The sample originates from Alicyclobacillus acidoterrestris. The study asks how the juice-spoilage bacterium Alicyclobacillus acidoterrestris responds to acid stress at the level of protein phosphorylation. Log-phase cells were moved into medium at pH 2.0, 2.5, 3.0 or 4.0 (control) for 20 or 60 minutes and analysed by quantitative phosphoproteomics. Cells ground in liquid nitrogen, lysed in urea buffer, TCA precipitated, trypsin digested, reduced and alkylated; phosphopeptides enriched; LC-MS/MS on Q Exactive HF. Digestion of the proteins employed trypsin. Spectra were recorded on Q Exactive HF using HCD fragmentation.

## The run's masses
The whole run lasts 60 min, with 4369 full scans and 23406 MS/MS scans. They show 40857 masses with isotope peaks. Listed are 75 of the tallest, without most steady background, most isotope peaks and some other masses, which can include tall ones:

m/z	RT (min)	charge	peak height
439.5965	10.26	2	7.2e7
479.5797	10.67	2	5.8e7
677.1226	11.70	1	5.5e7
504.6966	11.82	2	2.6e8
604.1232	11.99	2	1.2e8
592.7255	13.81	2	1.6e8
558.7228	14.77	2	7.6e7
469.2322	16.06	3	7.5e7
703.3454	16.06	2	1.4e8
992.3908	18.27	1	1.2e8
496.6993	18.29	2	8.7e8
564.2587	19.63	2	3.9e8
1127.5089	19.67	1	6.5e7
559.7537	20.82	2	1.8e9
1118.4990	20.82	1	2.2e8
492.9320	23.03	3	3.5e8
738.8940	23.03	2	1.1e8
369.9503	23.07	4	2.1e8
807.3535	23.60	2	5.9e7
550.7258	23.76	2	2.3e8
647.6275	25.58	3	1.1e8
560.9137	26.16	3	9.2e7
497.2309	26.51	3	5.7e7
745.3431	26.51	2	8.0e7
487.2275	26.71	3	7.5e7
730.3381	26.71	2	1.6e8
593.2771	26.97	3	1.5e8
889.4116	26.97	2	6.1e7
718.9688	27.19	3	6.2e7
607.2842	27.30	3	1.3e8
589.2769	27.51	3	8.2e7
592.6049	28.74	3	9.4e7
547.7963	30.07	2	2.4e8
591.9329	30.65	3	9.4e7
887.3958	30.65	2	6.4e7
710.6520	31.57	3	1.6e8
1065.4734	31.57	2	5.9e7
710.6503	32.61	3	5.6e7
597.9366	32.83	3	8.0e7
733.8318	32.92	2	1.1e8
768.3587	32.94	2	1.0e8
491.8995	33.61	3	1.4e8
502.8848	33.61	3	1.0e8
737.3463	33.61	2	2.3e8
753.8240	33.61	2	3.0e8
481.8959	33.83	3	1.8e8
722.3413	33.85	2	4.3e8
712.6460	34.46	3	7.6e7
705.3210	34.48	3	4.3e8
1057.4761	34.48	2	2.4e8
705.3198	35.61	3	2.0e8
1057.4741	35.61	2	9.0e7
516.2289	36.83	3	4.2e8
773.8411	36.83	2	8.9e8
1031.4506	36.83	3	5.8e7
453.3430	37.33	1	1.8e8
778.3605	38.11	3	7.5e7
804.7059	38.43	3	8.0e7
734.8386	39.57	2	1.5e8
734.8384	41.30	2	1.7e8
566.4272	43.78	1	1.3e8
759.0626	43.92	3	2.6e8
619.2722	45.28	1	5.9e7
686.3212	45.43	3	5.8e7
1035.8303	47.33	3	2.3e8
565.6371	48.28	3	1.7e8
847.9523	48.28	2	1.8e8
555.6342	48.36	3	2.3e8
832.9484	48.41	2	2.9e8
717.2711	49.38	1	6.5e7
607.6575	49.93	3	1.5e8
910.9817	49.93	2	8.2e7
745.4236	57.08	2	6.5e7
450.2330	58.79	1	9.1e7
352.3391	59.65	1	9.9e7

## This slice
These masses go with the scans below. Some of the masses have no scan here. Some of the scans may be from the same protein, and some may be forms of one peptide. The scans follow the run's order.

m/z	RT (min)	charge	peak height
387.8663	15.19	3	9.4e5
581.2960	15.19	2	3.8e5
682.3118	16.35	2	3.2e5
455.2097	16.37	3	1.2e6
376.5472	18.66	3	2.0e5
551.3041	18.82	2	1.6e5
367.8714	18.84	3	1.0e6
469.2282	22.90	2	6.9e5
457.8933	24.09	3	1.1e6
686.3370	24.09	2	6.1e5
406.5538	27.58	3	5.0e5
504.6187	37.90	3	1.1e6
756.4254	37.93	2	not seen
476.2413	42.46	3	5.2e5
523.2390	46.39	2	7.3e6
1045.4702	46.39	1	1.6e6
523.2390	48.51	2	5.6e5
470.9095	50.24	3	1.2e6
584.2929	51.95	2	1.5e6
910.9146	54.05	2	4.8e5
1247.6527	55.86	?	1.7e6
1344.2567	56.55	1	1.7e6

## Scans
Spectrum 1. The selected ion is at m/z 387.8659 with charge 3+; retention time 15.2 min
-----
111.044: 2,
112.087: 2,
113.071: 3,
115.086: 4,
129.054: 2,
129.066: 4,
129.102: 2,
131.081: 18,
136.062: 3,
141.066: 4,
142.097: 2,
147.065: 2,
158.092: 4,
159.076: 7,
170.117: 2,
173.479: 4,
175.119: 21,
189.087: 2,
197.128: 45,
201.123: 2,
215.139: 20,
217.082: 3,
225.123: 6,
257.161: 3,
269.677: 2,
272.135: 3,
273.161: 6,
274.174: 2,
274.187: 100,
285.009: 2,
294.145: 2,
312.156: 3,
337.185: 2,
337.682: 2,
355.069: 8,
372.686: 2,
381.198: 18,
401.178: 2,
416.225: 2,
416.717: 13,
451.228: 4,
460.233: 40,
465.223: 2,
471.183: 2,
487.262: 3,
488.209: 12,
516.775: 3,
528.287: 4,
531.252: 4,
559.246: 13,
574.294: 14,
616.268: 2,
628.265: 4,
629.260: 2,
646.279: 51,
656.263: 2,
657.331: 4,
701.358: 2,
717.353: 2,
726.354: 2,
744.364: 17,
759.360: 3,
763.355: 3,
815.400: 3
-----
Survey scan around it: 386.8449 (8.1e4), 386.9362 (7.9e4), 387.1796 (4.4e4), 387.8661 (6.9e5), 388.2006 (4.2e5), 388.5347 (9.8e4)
Peptide: ELSASERDVR
Confidence: 0.99
Other candidates: none
Source protein: Protein-arginine kinase (mcsB, T0D2S9)
Fragment assignments:
175.119  y1 +R
274.187  y2 +V
273.161  y4^2 +RD
337.682  y5^2 +E
381.198  y6^2 +S
416.717  y7^2 +A
460.233  y8^2 +S
516.775  y9^2 +L
158.092  y1-NH3
257.161  y2-NH3
528.287  y4-NH3
657.331  y5-NH3
744.364  y6-NH3
372.686  y6-NH3^2
815.400  y7-NH3
451.228  y8-H2O^2
225.123  b2-H2O
312.156  b3-H2O
215.139  a2
131.081  int. SA-CO
141.066  int. SA-H2O
159.076  int. SA
189.087  int. SE-CO
201.123  int. LS
217.082  int. SE
272.135  int. RD
401.178  int. ERD
488.209  int. SERD
112.087  Imm-R-NH3

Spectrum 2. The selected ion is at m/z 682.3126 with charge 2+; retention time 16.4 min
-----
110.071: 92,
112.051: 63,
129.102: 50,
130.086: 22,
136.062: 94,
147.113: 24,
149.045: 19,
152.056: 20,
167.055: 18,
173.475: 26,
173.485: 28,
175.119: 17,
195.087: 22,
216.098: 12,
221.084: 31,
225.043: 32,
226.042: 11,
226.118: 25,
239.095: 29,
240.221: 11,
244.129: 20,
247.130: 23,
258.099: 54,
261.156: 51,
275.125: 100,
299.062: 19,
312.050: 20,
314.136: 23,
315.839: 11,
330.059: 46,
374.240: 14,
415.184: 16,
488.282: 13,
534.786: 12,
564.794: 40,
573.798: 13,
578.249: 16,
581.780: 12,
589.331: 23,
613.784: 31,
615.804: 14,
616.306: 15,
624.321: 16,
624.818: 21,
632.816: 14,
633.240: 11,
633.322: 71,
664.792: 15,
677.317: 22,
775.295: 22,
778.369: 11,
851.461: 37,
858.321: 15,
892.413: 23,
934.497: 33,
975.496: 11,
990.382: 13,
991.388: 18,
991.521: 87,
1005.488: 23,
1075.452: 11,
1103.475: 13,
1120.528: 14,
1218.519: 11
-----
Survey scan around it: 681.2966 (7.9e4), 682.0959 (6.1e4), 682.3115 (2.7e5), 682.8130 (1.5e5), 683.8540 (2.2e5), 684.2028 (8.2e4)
Peptide: HHGT[Phospho]YVTNLNK
Confidence: 0.99
Other candidates: none
Source protein: Superoxide dismutase (K1I37_07655, T0D4I3)
Fragment assignments:
147.113  y1 +K
261.156  y2 +N
374.240  y3 +L
488.282  y4 +N
589.331  y5 +T
851.461  y7 +YV
613.784  y10^2 +HGT[Phospho]
275.125  b2 +HH
775.295  b6
990.382  b8 +TN
1103.475  b9 +L
129.102  y1-H2O
130.086  y1-NH3
244.129  y2-NH3
934.497  y8-H3PO4
991.521  y9-H3PO4
564.794  y10-H3PO4^2
314.136  b3-H2O
415.184  b4-H3PO4
578.249  b5-H3PO4
677.317  b6-H3PO4
778.369  b7-H3PO4
858.321  b7-H2O
892.413  b8-H3PO4
1005.488  b9-H3PO4
247.130  a2
633.322  prec-H3PO4^2
195.087  int. HG
216.098  int. TN
110.071  Imm-H

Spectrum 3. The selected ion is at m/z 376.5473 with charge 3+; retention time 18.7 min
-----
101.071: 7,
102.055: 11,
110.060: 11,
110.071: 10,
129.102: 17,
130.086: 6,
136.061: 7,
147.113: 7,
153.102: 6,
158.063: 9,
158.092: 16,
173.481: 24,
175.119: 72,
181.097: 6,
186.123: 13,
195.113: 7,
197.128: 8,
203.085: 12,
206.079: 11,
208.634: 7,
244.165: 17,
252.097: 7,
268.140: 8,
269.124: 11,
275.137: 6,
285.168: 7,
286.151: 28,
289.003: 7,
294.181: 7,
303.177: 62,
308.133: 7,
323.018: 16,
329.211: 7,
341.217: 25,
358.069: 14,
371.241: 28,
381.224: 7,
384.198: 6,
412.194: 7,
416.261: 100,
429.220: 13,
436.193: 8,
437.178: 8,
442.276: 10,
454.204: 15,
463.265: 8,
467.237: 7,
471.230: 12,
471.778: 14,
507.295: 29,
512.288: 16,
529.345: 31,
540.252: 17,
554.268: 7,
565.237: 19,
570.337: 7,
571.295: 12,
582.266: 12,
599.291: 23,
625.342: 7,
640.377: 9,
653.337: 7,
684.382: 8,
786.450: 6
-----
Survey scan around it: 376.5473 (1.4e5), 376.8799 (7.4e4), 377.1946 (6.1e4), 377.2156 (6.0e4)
Peptide: NAREQLLQR
Confidence: 0.99
Other candidates: none
Source protein: Protein-arginine kinase (mcsB, T0D2S9)
Fragment assignments:
175.119  y1 +R
303.177  y2 +Q
416.261  y3 +L
208.634  y3^2
529.345  y4 +L
786.450  y6 +EQ
471.778  y7^2 +R
507.295  y8^2 +A
471.230  b4
599.291  b5 +Q
285.168  y2-H2O
286.151  y2-NH3
640.377  y5-NH3
463.265  y7-NH3^2
454.204  b4-NH3
582.266  b5-NH3
158.092  a2
571.295  a5
101.071  Imm-Q
102.055  Imm-E

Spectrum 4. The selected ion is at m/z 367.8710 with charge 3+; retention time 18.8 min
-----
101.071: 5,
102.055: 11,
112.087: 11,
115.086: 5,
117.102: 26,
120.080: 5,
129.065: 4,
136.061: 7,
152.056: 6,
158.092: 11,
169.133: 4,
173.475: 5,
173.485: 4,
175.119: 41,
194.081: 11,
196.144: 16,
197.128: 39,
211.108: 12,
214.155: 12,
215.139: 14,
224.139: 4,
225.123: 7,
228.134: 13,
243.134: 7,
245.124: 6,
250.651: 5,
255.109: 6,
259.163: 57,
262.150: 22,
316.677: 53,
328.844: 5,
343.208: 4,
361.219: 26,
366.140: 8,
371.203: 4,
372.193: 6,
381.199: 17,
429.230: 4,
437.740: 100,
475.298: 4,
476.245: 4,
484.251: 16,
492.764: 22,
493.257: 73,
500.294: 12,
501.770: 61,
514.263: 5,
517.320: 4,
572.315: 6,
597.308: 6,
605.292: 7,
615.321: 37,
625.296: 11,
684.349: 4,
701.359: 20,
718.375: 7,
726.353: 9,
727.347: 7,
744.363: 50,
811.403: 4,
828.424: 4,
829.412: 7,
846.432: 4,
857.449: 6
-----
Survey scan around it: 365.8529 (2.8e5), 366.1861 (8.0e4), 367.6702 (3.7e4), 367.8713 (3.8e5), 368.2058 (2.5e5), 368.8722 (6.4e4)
Peptide: VQLEDRVSR
Confidence: 0.99
Other candidates: none
Source protein: Protein-arginine kinase (mcsB, T0D2S9)
Fragment assignments:
175.119  y1 +R
262.150  y2 +S
361.219  y3 +V
517.320  y4 +R
259.163  y4^2
316.677  y5^2 +D
381.199  y6^2 +E
437.740  y7^2 +L
501.770  y8^2 +Q
228.134  b2 +VQ
158.092  y1-NH3
245.124  y2-NH3
343.208  y3-H2O
500.294  y4-NH3
250.651  y4-NH3^2
615.321  y5-NH3
744.363  y6-NH3
372.193  y6-H2O^2
857.449  y7-NH3
429.230  y7-NH3^2
492.764  y8-H2O^2
493.257  y8-NH3^2
211.108  b2-NH3
215.139  int. LE-CO
225.123  int. LE-H2O
243.134  int. LE
371.203  int. DRV
514.263  int. LEDR
101.071  Imm-Q
102.055  Imm-E
112.087  Imm-R-NH3

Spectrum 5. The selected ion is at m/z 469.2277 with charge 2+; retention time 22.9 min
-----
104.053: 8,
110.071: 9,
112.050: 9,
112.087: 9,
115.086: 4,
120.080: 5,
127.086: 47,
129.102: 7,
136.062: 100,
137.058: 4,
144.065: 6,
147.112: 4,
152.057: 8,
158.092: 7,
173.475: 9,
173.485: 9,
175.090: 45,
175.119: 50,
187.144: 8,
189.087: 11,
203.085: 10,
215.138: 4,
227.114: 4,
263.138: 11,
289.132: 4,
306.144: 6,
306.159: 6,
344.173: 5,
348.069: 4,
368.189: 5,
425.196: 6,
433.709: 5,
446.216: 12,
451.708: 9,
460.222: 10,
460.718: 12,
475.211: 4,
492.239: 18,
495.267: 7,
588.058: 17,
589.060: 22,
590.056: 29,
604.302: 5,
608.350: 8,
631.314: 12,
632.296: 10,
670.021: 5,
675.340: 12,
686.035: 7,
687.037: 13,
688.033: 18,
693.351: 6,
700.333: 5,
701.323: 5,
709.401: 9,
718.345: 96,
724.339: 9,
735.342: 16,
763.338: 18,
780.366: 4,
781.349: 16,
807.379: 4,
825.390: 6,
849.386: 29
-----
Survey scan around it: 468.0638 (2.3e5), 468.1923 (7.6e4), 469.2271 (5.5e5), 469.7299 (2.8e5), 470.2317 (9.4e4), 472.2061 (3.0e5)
Peptide: AMSRWMR
Confidence: 0.80
Other candidates: none
Source protein: Protein-arginine kinase (mcsB, T0D2S9), if the peptide is right
Fragment assignments:
175.119  y1 +R
306.159  y2 +M
492.239  y3 +W
368.189  y5^2 +SR
433.709  y6^2 +M
203.085  b2 +AM
446.216  b4 +SR
632.296  b5 +W
763.338  b6 +M
158.092  y1-NH3
289.132  y2-NH3
475.211  y3-NH3
631.314  y4-NH3
718.345  y5-NH3
849.386  y6-NH3
425.196  y6-NH3^2
175.090  a2
604.302  a5
735.342  a6
460.222  prec-H2O^2
460.718  prec-NH3^2
104.053  Imm-M
112.087  Imm-R-NH3

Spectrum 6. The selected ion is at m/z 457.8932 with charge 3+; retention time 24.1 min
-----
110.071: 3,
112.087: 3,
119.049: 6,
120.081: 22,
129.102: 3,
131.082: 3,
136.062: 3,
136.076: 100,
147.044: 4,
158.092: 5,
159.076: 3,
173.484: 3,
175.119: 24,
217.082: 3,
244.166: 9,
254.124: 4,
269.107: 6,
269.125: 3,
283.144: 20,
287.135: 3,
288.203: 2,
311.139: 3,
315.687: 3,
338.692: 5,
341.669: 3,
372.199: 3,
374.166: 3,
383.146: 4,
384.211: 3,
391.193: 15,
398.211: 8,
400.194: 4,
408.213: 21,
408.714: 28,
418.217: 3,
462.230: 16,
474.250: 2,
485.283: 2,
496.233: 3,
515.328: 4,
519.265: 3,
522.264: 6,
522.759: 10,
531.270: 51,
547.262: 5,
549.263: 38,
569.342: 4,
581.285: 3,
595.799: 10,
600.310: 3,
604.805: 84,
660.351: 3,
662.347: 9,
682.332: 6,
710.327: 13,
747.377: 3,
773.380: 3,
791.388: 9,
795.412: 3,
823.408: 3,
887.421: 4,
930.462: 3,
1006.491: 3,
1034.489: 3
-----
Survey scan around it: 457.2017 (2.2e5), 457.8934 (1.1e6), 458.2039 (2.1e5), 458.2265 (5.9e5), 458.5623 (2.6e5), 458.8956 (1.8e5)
Peptide: YFNRELSASER
Confidence: 0.99
Other candidates: none
Source protein: Protein-arginine kinase (mcsB, T0D2S9)
Fragment assignments:
175.119  y1 +R
391.193  y3 +SE
462.230  y4 +A
549.263  y5 +S
662.347  y6 +L
791.388  y7 +E
474.250  y8^2 +R
531.270  y9^2 +N
604.805  y10^2 +F
311.139  b2 +YF
581.285  b4 +NR
710.327  b5 +E
823.408  b6 +L
158.092  y1-NH3
287.135  y2-NH3
374.166  y3-NH3
773.380  y7-H2O
930.462  y8-NH3
522.264  y9-H2O^2
522.759  y9-NH3^2
595.799  y10-H2O^2
283.144  a2
682.332  a5
795.412  a6
131.082  int. SA-CO
159.076  int. SA
217.082  int. SE
400.194  int. NRE
418.217  int. FNR
547.262  int. FNRE
112.087  Imm-R-NH3
120.081  Imm-F
136.076  Imm-Y

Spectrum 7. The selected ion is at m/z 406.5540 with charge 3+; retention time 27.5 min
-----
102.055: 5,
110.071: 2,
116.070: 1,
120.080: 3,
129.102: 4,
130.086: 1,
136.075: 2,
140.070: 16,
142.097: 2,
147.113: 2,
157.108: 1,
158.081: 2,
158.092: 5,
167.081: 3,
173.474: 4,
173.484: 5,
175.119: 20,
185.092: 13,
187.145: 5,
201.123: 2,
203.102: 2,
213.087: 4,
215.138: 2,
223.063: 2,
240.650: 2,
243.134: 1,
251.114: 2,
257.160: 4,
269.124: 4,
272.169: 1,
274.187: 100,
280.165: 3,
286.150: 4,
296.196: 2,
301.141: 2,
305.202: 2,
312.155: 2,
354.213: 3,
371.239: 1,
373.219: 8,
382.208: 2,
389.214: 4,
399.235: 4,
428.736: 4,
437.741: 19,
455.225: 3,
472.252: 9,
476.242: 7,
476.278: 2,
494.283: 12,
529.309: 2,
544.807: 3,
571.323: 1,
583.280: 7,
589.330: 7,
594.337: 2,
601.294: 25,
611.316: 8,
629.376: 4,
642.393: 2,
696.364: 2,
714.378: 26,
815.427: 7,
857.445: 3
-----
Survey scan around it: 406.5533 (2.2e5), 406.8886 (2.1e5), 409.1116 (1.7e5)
Peptide: ETLERLSDVR
Confidence: 0.99
Other candidates: none
Source protein: Protein-arginine kinase (mcsB, T0D2S9)
Fragment assignments:
175.119  y1 +R
274.187  y2 +V
389.214  y3 +D
476.242  y4 +S
589.330  y5 +L
373.219  y6^2 +R
437.741  y7^2 +E
494.283  y8^2 +L
544.807  y9^2 +T
157.108  y1-H2O
158.092  y1-NH3
257.160  y2-NH3
571.323  y5-H2O
857.445  y7-NH3
428.736  y7-H2O^2
213.087  b2-H2O
611.316  b5-H2O
102.055  a1
203.102  a2
187.145  int. TL-CO
201.123  int. LS
215.138  int. TL
243.134  int. LE
286.150  int. ER
399.235  int. LER
472.252  int. RLSD

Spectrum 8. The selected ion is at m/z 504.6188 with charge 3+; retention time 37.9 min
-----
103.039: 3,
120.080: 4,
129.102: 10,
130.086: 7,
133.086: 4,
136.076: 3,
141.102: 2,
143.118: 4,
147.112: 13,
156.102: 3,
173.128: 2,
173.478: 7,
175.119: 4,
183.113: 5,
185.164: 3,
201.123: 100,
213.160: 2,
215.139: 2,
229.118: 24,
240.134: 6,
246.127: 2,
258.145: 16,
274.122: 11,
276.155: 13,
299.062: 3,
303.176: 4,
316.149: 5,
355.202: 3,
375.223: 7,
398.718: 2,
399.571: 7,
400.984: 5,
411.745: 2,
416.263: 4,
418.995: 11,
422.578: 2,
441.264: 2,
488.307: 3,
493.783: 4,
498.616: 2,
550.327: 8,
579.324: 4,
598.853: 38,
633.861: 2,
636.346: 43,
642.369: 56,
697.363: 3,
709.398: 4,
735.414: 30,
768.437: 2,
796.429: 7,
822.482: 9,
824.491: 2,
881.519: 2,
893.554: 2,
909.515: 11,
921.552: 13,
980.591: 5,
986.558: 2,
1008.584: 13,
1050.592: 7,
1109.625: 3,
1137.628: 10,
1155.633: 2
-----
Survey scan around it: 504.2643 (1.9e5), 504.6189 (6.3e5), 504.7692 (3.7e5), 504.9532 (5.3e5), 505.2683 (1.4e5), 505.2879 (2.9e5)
Peptide: DLSPLDRQVLVEK
Confidence: 0.99
Other candidates: none
Source protein: Protein-arginine kinase (mcsB, T0D2S9)
Fragment assignments:
147.112  y1 +K
276.155  y2 +E
375.223  y3 +V
488.307  y4 +L
986.558  y8
493.783  y8^2
550.327  y9^2 +L
598.853  y10^2 +P
399.571  y10^3
642.369  y11^2 +S
229.118  b2 +DL
316.149  b3 +S
1137.628  b10
129.102  y1-H2O
130.086  y1-NH3
258.145  y2-H2O
633.861  y11-NH3^2
201.123  a2
1109.625  a10
498.616  prec-H2O^3
185.164  int. VL-CO
213.160  int. VL
709.398  int. PLDRQV

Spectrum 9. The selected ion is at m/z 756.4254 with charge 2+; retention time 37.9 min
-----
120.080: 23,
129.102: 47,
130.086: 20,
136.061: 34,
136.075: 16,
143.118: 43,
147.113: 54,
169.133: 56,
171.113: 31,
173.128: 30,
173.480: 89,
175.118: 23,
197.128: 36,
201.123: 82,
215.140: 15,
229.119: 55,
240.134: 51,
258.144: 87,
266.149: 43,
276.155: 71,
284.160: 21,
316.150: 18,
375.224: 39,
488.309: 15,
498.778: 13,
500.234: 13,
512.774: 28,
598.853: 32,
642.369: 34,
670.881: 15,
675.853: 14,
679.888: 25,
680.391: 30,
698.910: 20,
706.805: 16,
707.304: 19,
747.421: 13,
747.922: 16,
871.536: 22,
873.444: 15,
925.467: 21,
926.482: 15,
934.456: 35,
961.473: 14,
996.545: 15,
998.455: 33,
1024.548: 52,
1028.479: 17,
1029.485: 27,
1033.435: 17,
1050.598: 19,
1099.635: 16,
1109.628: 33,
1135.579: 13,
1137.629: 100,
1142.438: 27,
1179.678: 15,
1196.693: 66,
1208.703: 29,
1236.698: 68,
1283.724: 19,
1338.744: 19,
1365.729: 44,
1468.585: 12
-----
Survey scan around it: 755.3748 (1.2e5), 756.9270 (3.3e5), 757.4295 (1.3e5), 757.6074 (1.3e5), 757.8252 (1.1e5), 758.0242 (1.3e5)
Same neutral mass as scan 8, in a different charge state and at about the same time. Recurring here: scan 8's b3, b10, y1, y2, y3, y4, y10^2 and y11^2.
Peptide: DLSPLDRQVLVEK
Confidence: 0.99
Other candidates: none
Source protein: Protein-arginine kinase (mcsB, T0D2S9)
Fragment assignments:
147.113  y1 +K
276.155  y2 +E
375.224  y3 +V
488.309  y4 +L
871.536  y7 +RQV
1099.635  y9 +LD
1196.693  y10 +P
598.853  y10^2
1283.724  y11 +S
642.369  y11^2
698.910  y12^2 +L
229.119  b2 +DL
316.150  b3 +S
925.467  b8
1024.548  b9 +V
512.774  b9^2
1137.629  b10 +L
1236.698  b11 +V
1365.729  b12 +E
129.102  y1-H2O
130.086  y1-NH3
258.144  y2-H2O
1179.678  y10-NH3
201.123  a2
996.545  a9
1109.628  a10
1208.703  a11
747.421  prec-H2O^2
747.922  prec-H2O^2+i

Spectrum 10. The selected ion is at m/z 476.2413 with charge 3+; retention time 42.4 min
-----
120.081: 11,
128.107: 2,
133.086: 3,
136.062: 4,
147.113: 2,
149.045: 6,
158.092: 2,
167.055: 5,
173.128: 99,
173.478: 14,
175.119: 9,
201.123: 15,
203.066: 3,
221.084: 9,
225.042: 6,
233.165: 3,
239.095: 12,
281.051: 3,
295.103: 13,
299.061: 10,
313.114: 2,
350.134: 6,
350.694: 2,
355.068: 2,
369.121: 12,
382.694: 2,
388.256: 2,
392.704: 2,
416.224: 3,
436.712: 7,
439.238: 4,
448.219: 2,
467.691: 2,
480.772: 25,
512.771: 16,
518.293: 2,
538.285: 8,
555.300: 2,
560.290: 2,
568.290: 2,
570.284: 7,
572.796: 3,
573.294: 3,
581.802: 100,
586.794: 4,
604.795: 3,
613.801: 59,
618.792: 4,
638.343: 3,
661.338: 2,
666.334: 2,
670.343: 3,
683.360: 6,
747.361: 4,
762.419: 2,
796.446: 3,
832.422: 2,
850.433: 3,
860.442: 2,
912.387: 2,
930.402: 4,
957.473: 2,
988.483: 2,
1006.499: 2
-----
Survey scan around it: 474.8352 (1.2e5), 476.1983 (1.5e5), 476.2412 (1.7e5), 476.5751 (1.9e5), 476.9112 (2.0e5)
Peptide: SLSDFLQRAM[Oxidation]SR
Confidence: 0.99
Other candidates: none
Source protein: Protein-arginine kinase (mcsB, T0D2S9)
Fragment assignments:
175.119  y1 +R
382.694  y6^2
439.238  y7^2 +L
512.771  y8^2 +F
570.284  y9^2 +D
613.801  y10^2 +S
670.343  y11^2 +L
201.123  b2 +SL
158.092  y1-NH3
416.224  y4-CH4SO
747.361  y6-NH3
350.694  y6-CH4SO^2
860.442  y7-NH3
480.772  y8-CH4SO^2
538.285  y9-CH4SO^2
581.802  y10-CH4SO^2
604.795  y10-H2O^2
638.343  y11-CH4SO^2
661.338  y11-H2O^2
173.128  a2
203.066  int. SD
350.134  int. SDF
120.081  Imm-F

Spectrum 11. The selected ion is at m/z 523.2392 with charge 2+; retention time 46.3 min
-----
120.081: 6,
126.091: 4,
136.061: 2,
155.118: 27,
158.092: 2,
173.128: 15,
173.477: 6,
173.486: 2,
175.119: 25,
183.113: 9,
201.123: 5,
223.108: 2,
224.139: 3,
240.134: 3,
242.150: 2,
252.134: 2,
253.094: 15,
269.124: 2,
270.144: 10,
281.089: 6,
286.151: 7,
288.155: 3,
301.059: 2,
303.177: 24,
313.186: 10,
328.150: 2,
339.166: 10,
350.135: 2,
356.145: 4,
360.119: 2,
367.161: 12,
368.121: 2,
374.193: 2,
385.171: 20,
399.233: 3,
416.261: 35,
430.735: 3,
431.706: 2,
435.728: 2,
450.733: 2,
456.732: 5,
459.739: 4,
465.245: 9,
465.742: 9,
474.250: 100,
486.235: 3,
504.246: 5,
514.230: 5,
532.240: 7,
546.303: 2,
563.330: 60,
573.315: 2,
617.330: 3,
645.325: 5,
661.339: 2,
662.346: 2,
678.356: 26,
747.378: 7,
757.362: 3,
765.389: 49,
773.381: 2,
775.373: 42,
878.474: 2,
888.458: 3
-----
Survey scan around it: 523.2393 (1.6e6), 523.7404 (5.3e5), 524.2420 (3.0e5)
Peptide: S[Phospho]LSDFLQR
Confidence: 0.99
Other candidates: none
Source protein: Protein-arginine kinase (mcsB, T0D2S9)
Fragment assignments:
175.119  y1 +R
303.177  y2 +Q
416.261  y3 +L
563.330  y4 +F
678.356  y5 +D
765.389  y6 +S
878.474  y7 +L
281.089  b2 +S[Phospho]L
368.121  b3 +S
158.092  y1-NH3
286.151  y2-NH3
399.233  y3-NH3
546.303  y4-NH3
747.378  y6-H2O
374.193  y6-H2O^2
430.735  y7-H2O^2
183.113  b2-H3PO4
270.144  b3-H3PO4
385.171  b4-H3PO4
532.240  b5-H3PO4
645.325  b6-H3PO4
773.381  b7-H3PO4
253.094  a2
474.250  prec-H3PO4^2
514.230  prec-H2O^2
173.128  int. LS-CO
201.123  int. LS
242.150  int. LQ
350.135  int. SDF
504.246  int. DFLQ
120.081  Imm-F

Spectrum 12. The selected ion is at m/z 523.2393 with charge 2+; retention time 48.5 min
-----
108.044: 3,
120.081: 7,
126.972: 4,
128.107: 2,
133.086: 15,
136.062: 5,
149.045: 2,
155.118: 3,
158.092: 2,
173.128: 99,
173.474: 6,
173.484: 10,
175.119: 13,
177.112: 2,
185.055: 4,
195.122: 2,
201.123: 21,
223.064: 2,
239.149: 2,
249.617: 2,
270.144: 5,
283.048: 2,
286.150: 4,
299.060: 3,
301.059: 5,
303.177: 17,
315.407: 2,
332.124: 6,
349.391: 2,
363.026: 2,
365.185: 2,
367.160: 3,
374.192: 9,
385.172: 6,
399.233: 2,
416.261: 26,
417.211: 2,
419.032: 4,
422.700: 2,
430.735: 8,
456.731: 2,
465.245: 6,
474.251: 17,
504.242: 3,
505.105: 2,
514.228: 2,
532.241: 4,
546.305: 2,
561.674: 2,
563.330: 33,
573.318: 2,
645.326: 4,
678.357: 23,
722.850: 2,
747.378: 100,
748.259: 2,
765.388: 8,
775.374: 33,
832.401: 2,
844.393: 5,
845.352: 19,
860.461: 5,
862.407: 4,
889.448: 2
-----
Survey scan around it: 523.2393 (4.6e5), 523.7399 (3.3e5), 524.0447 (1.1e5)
Same precursor as scan 11, but 2 min later. A modification may sit on another residue here, which would move the fragments between the two sites. Shared peaks include that scan's y1, y2, y3, y4 and y5.
Peptide: SLS[Phospho]DFLQR
Confidence: 0.99
Other candidates: none
Source protein: Protein-arginine kinase (mcsB, T0D2S9)
Fragment assignments:
175.119  y1 +R
303.177  y2 +Q
416.261  y3 +L
563.330  y4 +F
678.357  y5 +D
845.352  y6 +S[Phospho]
201.123  b2 +SL
158.092  y1-NH3
286.150  y2-NH3
399.233  y3-NH3
546.305  y4-NH3
747.378  y6-H3PO4
374.192  y6-H3PO4^2
860.461  y7-H3PO4
430.735  y7-H3PO4^2
270.144  b3-H3PO4
385.172  b4-H3PO4
532.241  b5-H3PO4
645.326  b6-H3PO4
173.128  a2
474.251  prec-H3PO4^2
504.242  int. DFLQ
120.081  Imm-F

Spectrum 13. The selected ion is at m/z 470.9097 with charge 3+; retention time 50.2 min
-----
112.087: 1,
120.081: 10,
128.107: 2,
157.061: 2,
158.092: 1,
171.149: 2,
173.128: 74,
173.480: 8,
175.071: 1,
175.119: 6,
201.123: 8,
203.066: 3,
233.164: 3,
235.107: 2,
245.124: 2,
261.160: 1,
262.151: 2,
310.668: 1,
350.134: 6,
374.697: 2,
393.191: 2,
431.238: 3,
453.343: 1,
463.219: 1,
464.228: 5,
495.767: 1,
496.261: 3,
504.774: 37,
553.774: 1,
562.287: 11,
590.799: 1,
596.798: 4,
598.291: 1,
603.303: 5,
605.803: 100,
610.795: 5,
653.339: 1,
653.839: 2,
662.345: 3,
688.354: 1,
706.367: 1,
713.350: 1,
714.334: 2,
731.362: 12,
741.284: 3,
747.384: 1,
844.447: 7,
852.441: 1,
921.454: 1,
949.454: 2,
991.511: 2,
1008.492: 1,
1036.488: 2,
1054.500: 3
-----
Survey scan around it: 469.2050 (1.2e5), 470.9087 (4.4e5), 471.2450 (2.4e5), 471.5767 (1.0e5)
Compared with scan 10, the neutral mass is about 15.99 Da lighter. The peaks in common include scan 10's b2 and y1. Moved by the same mass, divided by the ion's charge: that scan's y6^2 to 374.697, y7^2 to 431.238, y8^2 to 504.774, y9^2 to 562.287, y10^2 to 605.803.
Peptide: SLSDFLQRAMSR
Confidence: 0.99
Other candidates: none
Source protein: Protein-arginine kinase (mcsB, T0D2S9)
Fragment assignments:
175.119  y1 +R
262.151  y2 +S
393.191  y3 +M
464.228  y4 +A
310.668  y5^2 +R
374.697  y6^2 +Q
431.238  y7^2 +L
504.774  y8^2 +F
562.287  y9^2 +D
605.803  y10^2 +S
662.345  y11^2 +L
201.123  b2 +SL
158.092  y1-NH3
245.124  y2-NH3
603.303  y5-NH3
731.362  y6-NH3
844.447  y7-NH3
991.511  y8-NH3
495.767  y8-H2O^2
496.261  y8-NH3^2
553.774  y9-NH3^2
596.798  y10-H2O^2
653.339  y11-H2O^2
173.128  a2
175.071  int. SD-CO
203.066  int. SD
233.164  int. FL-CO
261.160  int. FL
350.134  int. SDF
463.219  int. LSDF
112.087  Imm-R-NH3
120.081  Imm-F
653.839  y11-H2O^2+i

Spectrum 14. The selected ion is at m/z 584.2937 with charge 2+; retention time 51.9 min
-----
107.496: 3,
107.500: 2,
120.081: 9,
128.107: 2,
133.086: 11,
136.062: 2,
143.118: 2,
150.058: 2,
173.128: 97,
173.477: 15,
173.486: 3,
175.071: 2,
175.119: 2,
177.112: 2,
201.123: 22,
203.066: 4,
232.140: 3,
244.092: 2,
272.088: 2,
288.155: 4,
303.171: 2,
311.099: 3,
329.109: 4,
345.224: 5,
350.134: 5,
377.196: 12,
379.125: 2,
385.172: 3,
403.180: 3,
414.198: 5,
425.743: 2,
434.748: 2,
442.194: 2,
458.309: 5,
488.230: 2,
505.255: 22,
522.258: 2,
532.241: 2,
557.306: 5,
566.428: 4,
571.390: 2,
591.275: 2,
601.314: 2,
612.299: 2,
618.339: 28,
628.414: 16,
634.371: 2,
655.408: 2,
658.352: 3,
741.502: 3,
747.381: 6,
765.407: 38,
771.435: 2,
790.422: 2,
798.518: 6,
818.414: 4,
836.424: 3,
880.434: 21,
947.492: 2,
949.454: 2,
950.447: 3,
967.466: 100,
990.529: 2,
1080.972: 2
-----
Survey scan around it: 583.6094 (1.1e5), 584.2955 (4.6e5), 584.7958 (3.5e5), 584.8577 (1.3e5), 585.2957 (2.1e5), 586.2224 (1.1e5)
Peptide: SLSDFLQRAM
Confidence: 0.99
Other candidates: none
Source protein: Protein-arginine kinase (mcsB, T0D2S9)
Fragment assignments:
150.058  y1 +M
377.196  y3 +RA
505.255  y4 +Q
618.339  y5 +L
765.407  y6 +F
880.434  y7 +D
967.466  y8 +S
201.123  b2 +SL
288.155  b3 +S
403.180  b4 +D
947.492  b8
488.230  y4-NH3
601.314  y5-NH3
949.454  y8-H2O
950.447  y8-NH3
385.172  b4-H2O
532.241  b5-H2O
173.128  a2
175.071  int. SD-CO
203.066  int. SD
350.134  int. SDF
120.081  Imm-F

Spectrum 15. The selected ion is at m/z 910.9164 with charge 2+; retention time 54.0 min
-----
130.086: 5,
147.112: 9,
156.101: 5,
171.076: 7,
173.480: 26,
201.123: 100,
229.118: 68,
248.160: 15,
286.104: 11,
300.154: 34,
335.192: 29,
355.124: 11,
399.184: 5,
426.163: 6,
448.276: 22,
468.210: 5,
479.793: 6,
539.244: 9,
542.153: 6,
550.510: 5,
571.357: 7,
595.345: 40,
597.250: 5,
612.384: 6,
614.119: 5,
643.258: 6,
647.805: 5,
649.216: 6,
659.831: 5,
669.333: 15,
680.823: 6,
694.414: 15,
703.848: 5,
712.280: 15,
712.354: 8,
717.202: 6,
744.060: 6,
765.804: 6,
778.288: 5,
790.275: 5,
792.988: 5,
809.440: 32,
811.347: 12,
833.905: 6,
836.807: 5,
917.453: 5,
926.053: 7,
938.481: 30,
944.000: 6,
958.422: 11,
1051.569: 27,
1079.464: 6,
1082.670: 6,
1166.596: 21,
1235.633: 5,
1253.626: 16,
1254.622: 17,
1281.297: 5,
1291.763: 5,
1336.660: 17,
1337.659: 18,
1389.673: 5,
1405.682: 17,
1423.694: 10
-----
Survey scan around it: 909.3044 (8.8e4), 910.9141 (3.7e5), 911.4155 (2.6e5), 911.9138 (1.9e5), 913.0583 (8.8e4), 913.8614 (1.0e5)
Peptide: DIAST[Phospho]SDLEDVFLSTK
Confidence: 0.70
Other candidates: DIAS[Phospho]TSDLEDVFLSTK, 0.25; DIASTS[Phospho]DLEDVFLSTK, 0.05
The fragments leave the site open.
Source protein: DUF4446 family protein (K1I37_20810, A0A9E6ZNQ6)
Fragment assignments, assuming the first:
147.112  y1 +K
248.160  y2 +T
335.192  y3 +S
448.276  y4 +L
595.345  y5 +F
694.414  y6 +V
809.440  y7 +D
938.481  y8 +E
1051.569  y9 +L
1166.596  y10 +D
1253.626  y11 +S
229.118  b2 +DI
300.154  b3 +A
130.086  y1-NH3
1336.660  y12-H3PO4
1423.694  y13-H3PO4
712.354  y13-H3PO4^2
201.123  a2
1254.622  y11+i
1337.659  y12-H3PO4+i

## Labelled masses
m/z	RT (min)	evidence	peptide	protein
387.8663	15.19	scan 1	ELSASERDVR	mcsB
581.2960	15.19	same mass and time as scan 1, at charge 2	ELSASERDVR	mcsB
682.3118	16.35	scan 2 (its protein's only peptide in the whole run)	HHGT[Phospho]YVTNLNK	Superoxide dismutase (T0D4I3) (rests on one peptide)
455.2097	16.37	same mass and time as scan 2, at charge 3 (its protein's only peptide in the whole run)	HHGT[Phospho]YVTNLNK	Superoxide dismutase (T0D4I3) (rests on one peptide)
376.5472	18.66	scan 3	NAREQLLQR	mcsB
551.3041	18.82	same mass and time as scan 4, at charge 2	VQLEDRVSR	mcsB
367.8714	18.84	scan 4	VQLEDRVSR	mcsB
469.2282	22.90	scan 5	AMSRWMR (uncertain)	mcsB, if the peptide is right
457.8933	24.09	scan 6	YFNRELSASER	mcsB
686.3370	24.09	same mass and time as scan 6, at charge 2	YFNRELSASER	mcsB
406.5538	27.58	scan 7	ETLERLSDVR	mcsB
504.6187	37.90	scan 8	DLSPLDRQVLVEK	mcsB
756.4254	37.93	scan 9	DLSPLDRQVLVEK	mcsB
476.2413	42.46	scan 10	SLSDFLQRAM[Oxidation]SR	mcsB
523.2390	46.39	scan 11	S[Phospho]LSDFLQR	mcsB
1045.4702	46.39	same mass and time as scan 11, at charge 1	S[Phospho]LSDFLQR	mcsB
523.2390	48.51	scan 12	SLS[Phospho]DFLQR	mcsB
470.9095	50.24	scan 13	SLSDFLQRAMSR	mcsB
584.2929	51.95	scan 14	SLSDFLQRAM	mcsB
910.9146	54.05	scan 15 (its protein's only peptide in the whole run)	DIAST[Phospho]SDLEDVFLSTK (site uncertain)	DUF4446 family protein (A0A9E6ZNQ6) (rests on one peptide)
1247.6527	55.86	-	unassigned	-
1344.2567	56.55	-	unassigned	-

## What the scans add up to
- Scans 1, 3, 4, 6, 7, 8, 9, 10, 11, 12, 13 and 14: 9 peptides of Protein-arginine kinase (mcsB, T0D2S9). These scans cover residues 2-13, 79-91, 254-262, 265-273, 288-297 and 328-341 of its 359 residues. Scan 5 may belong here too.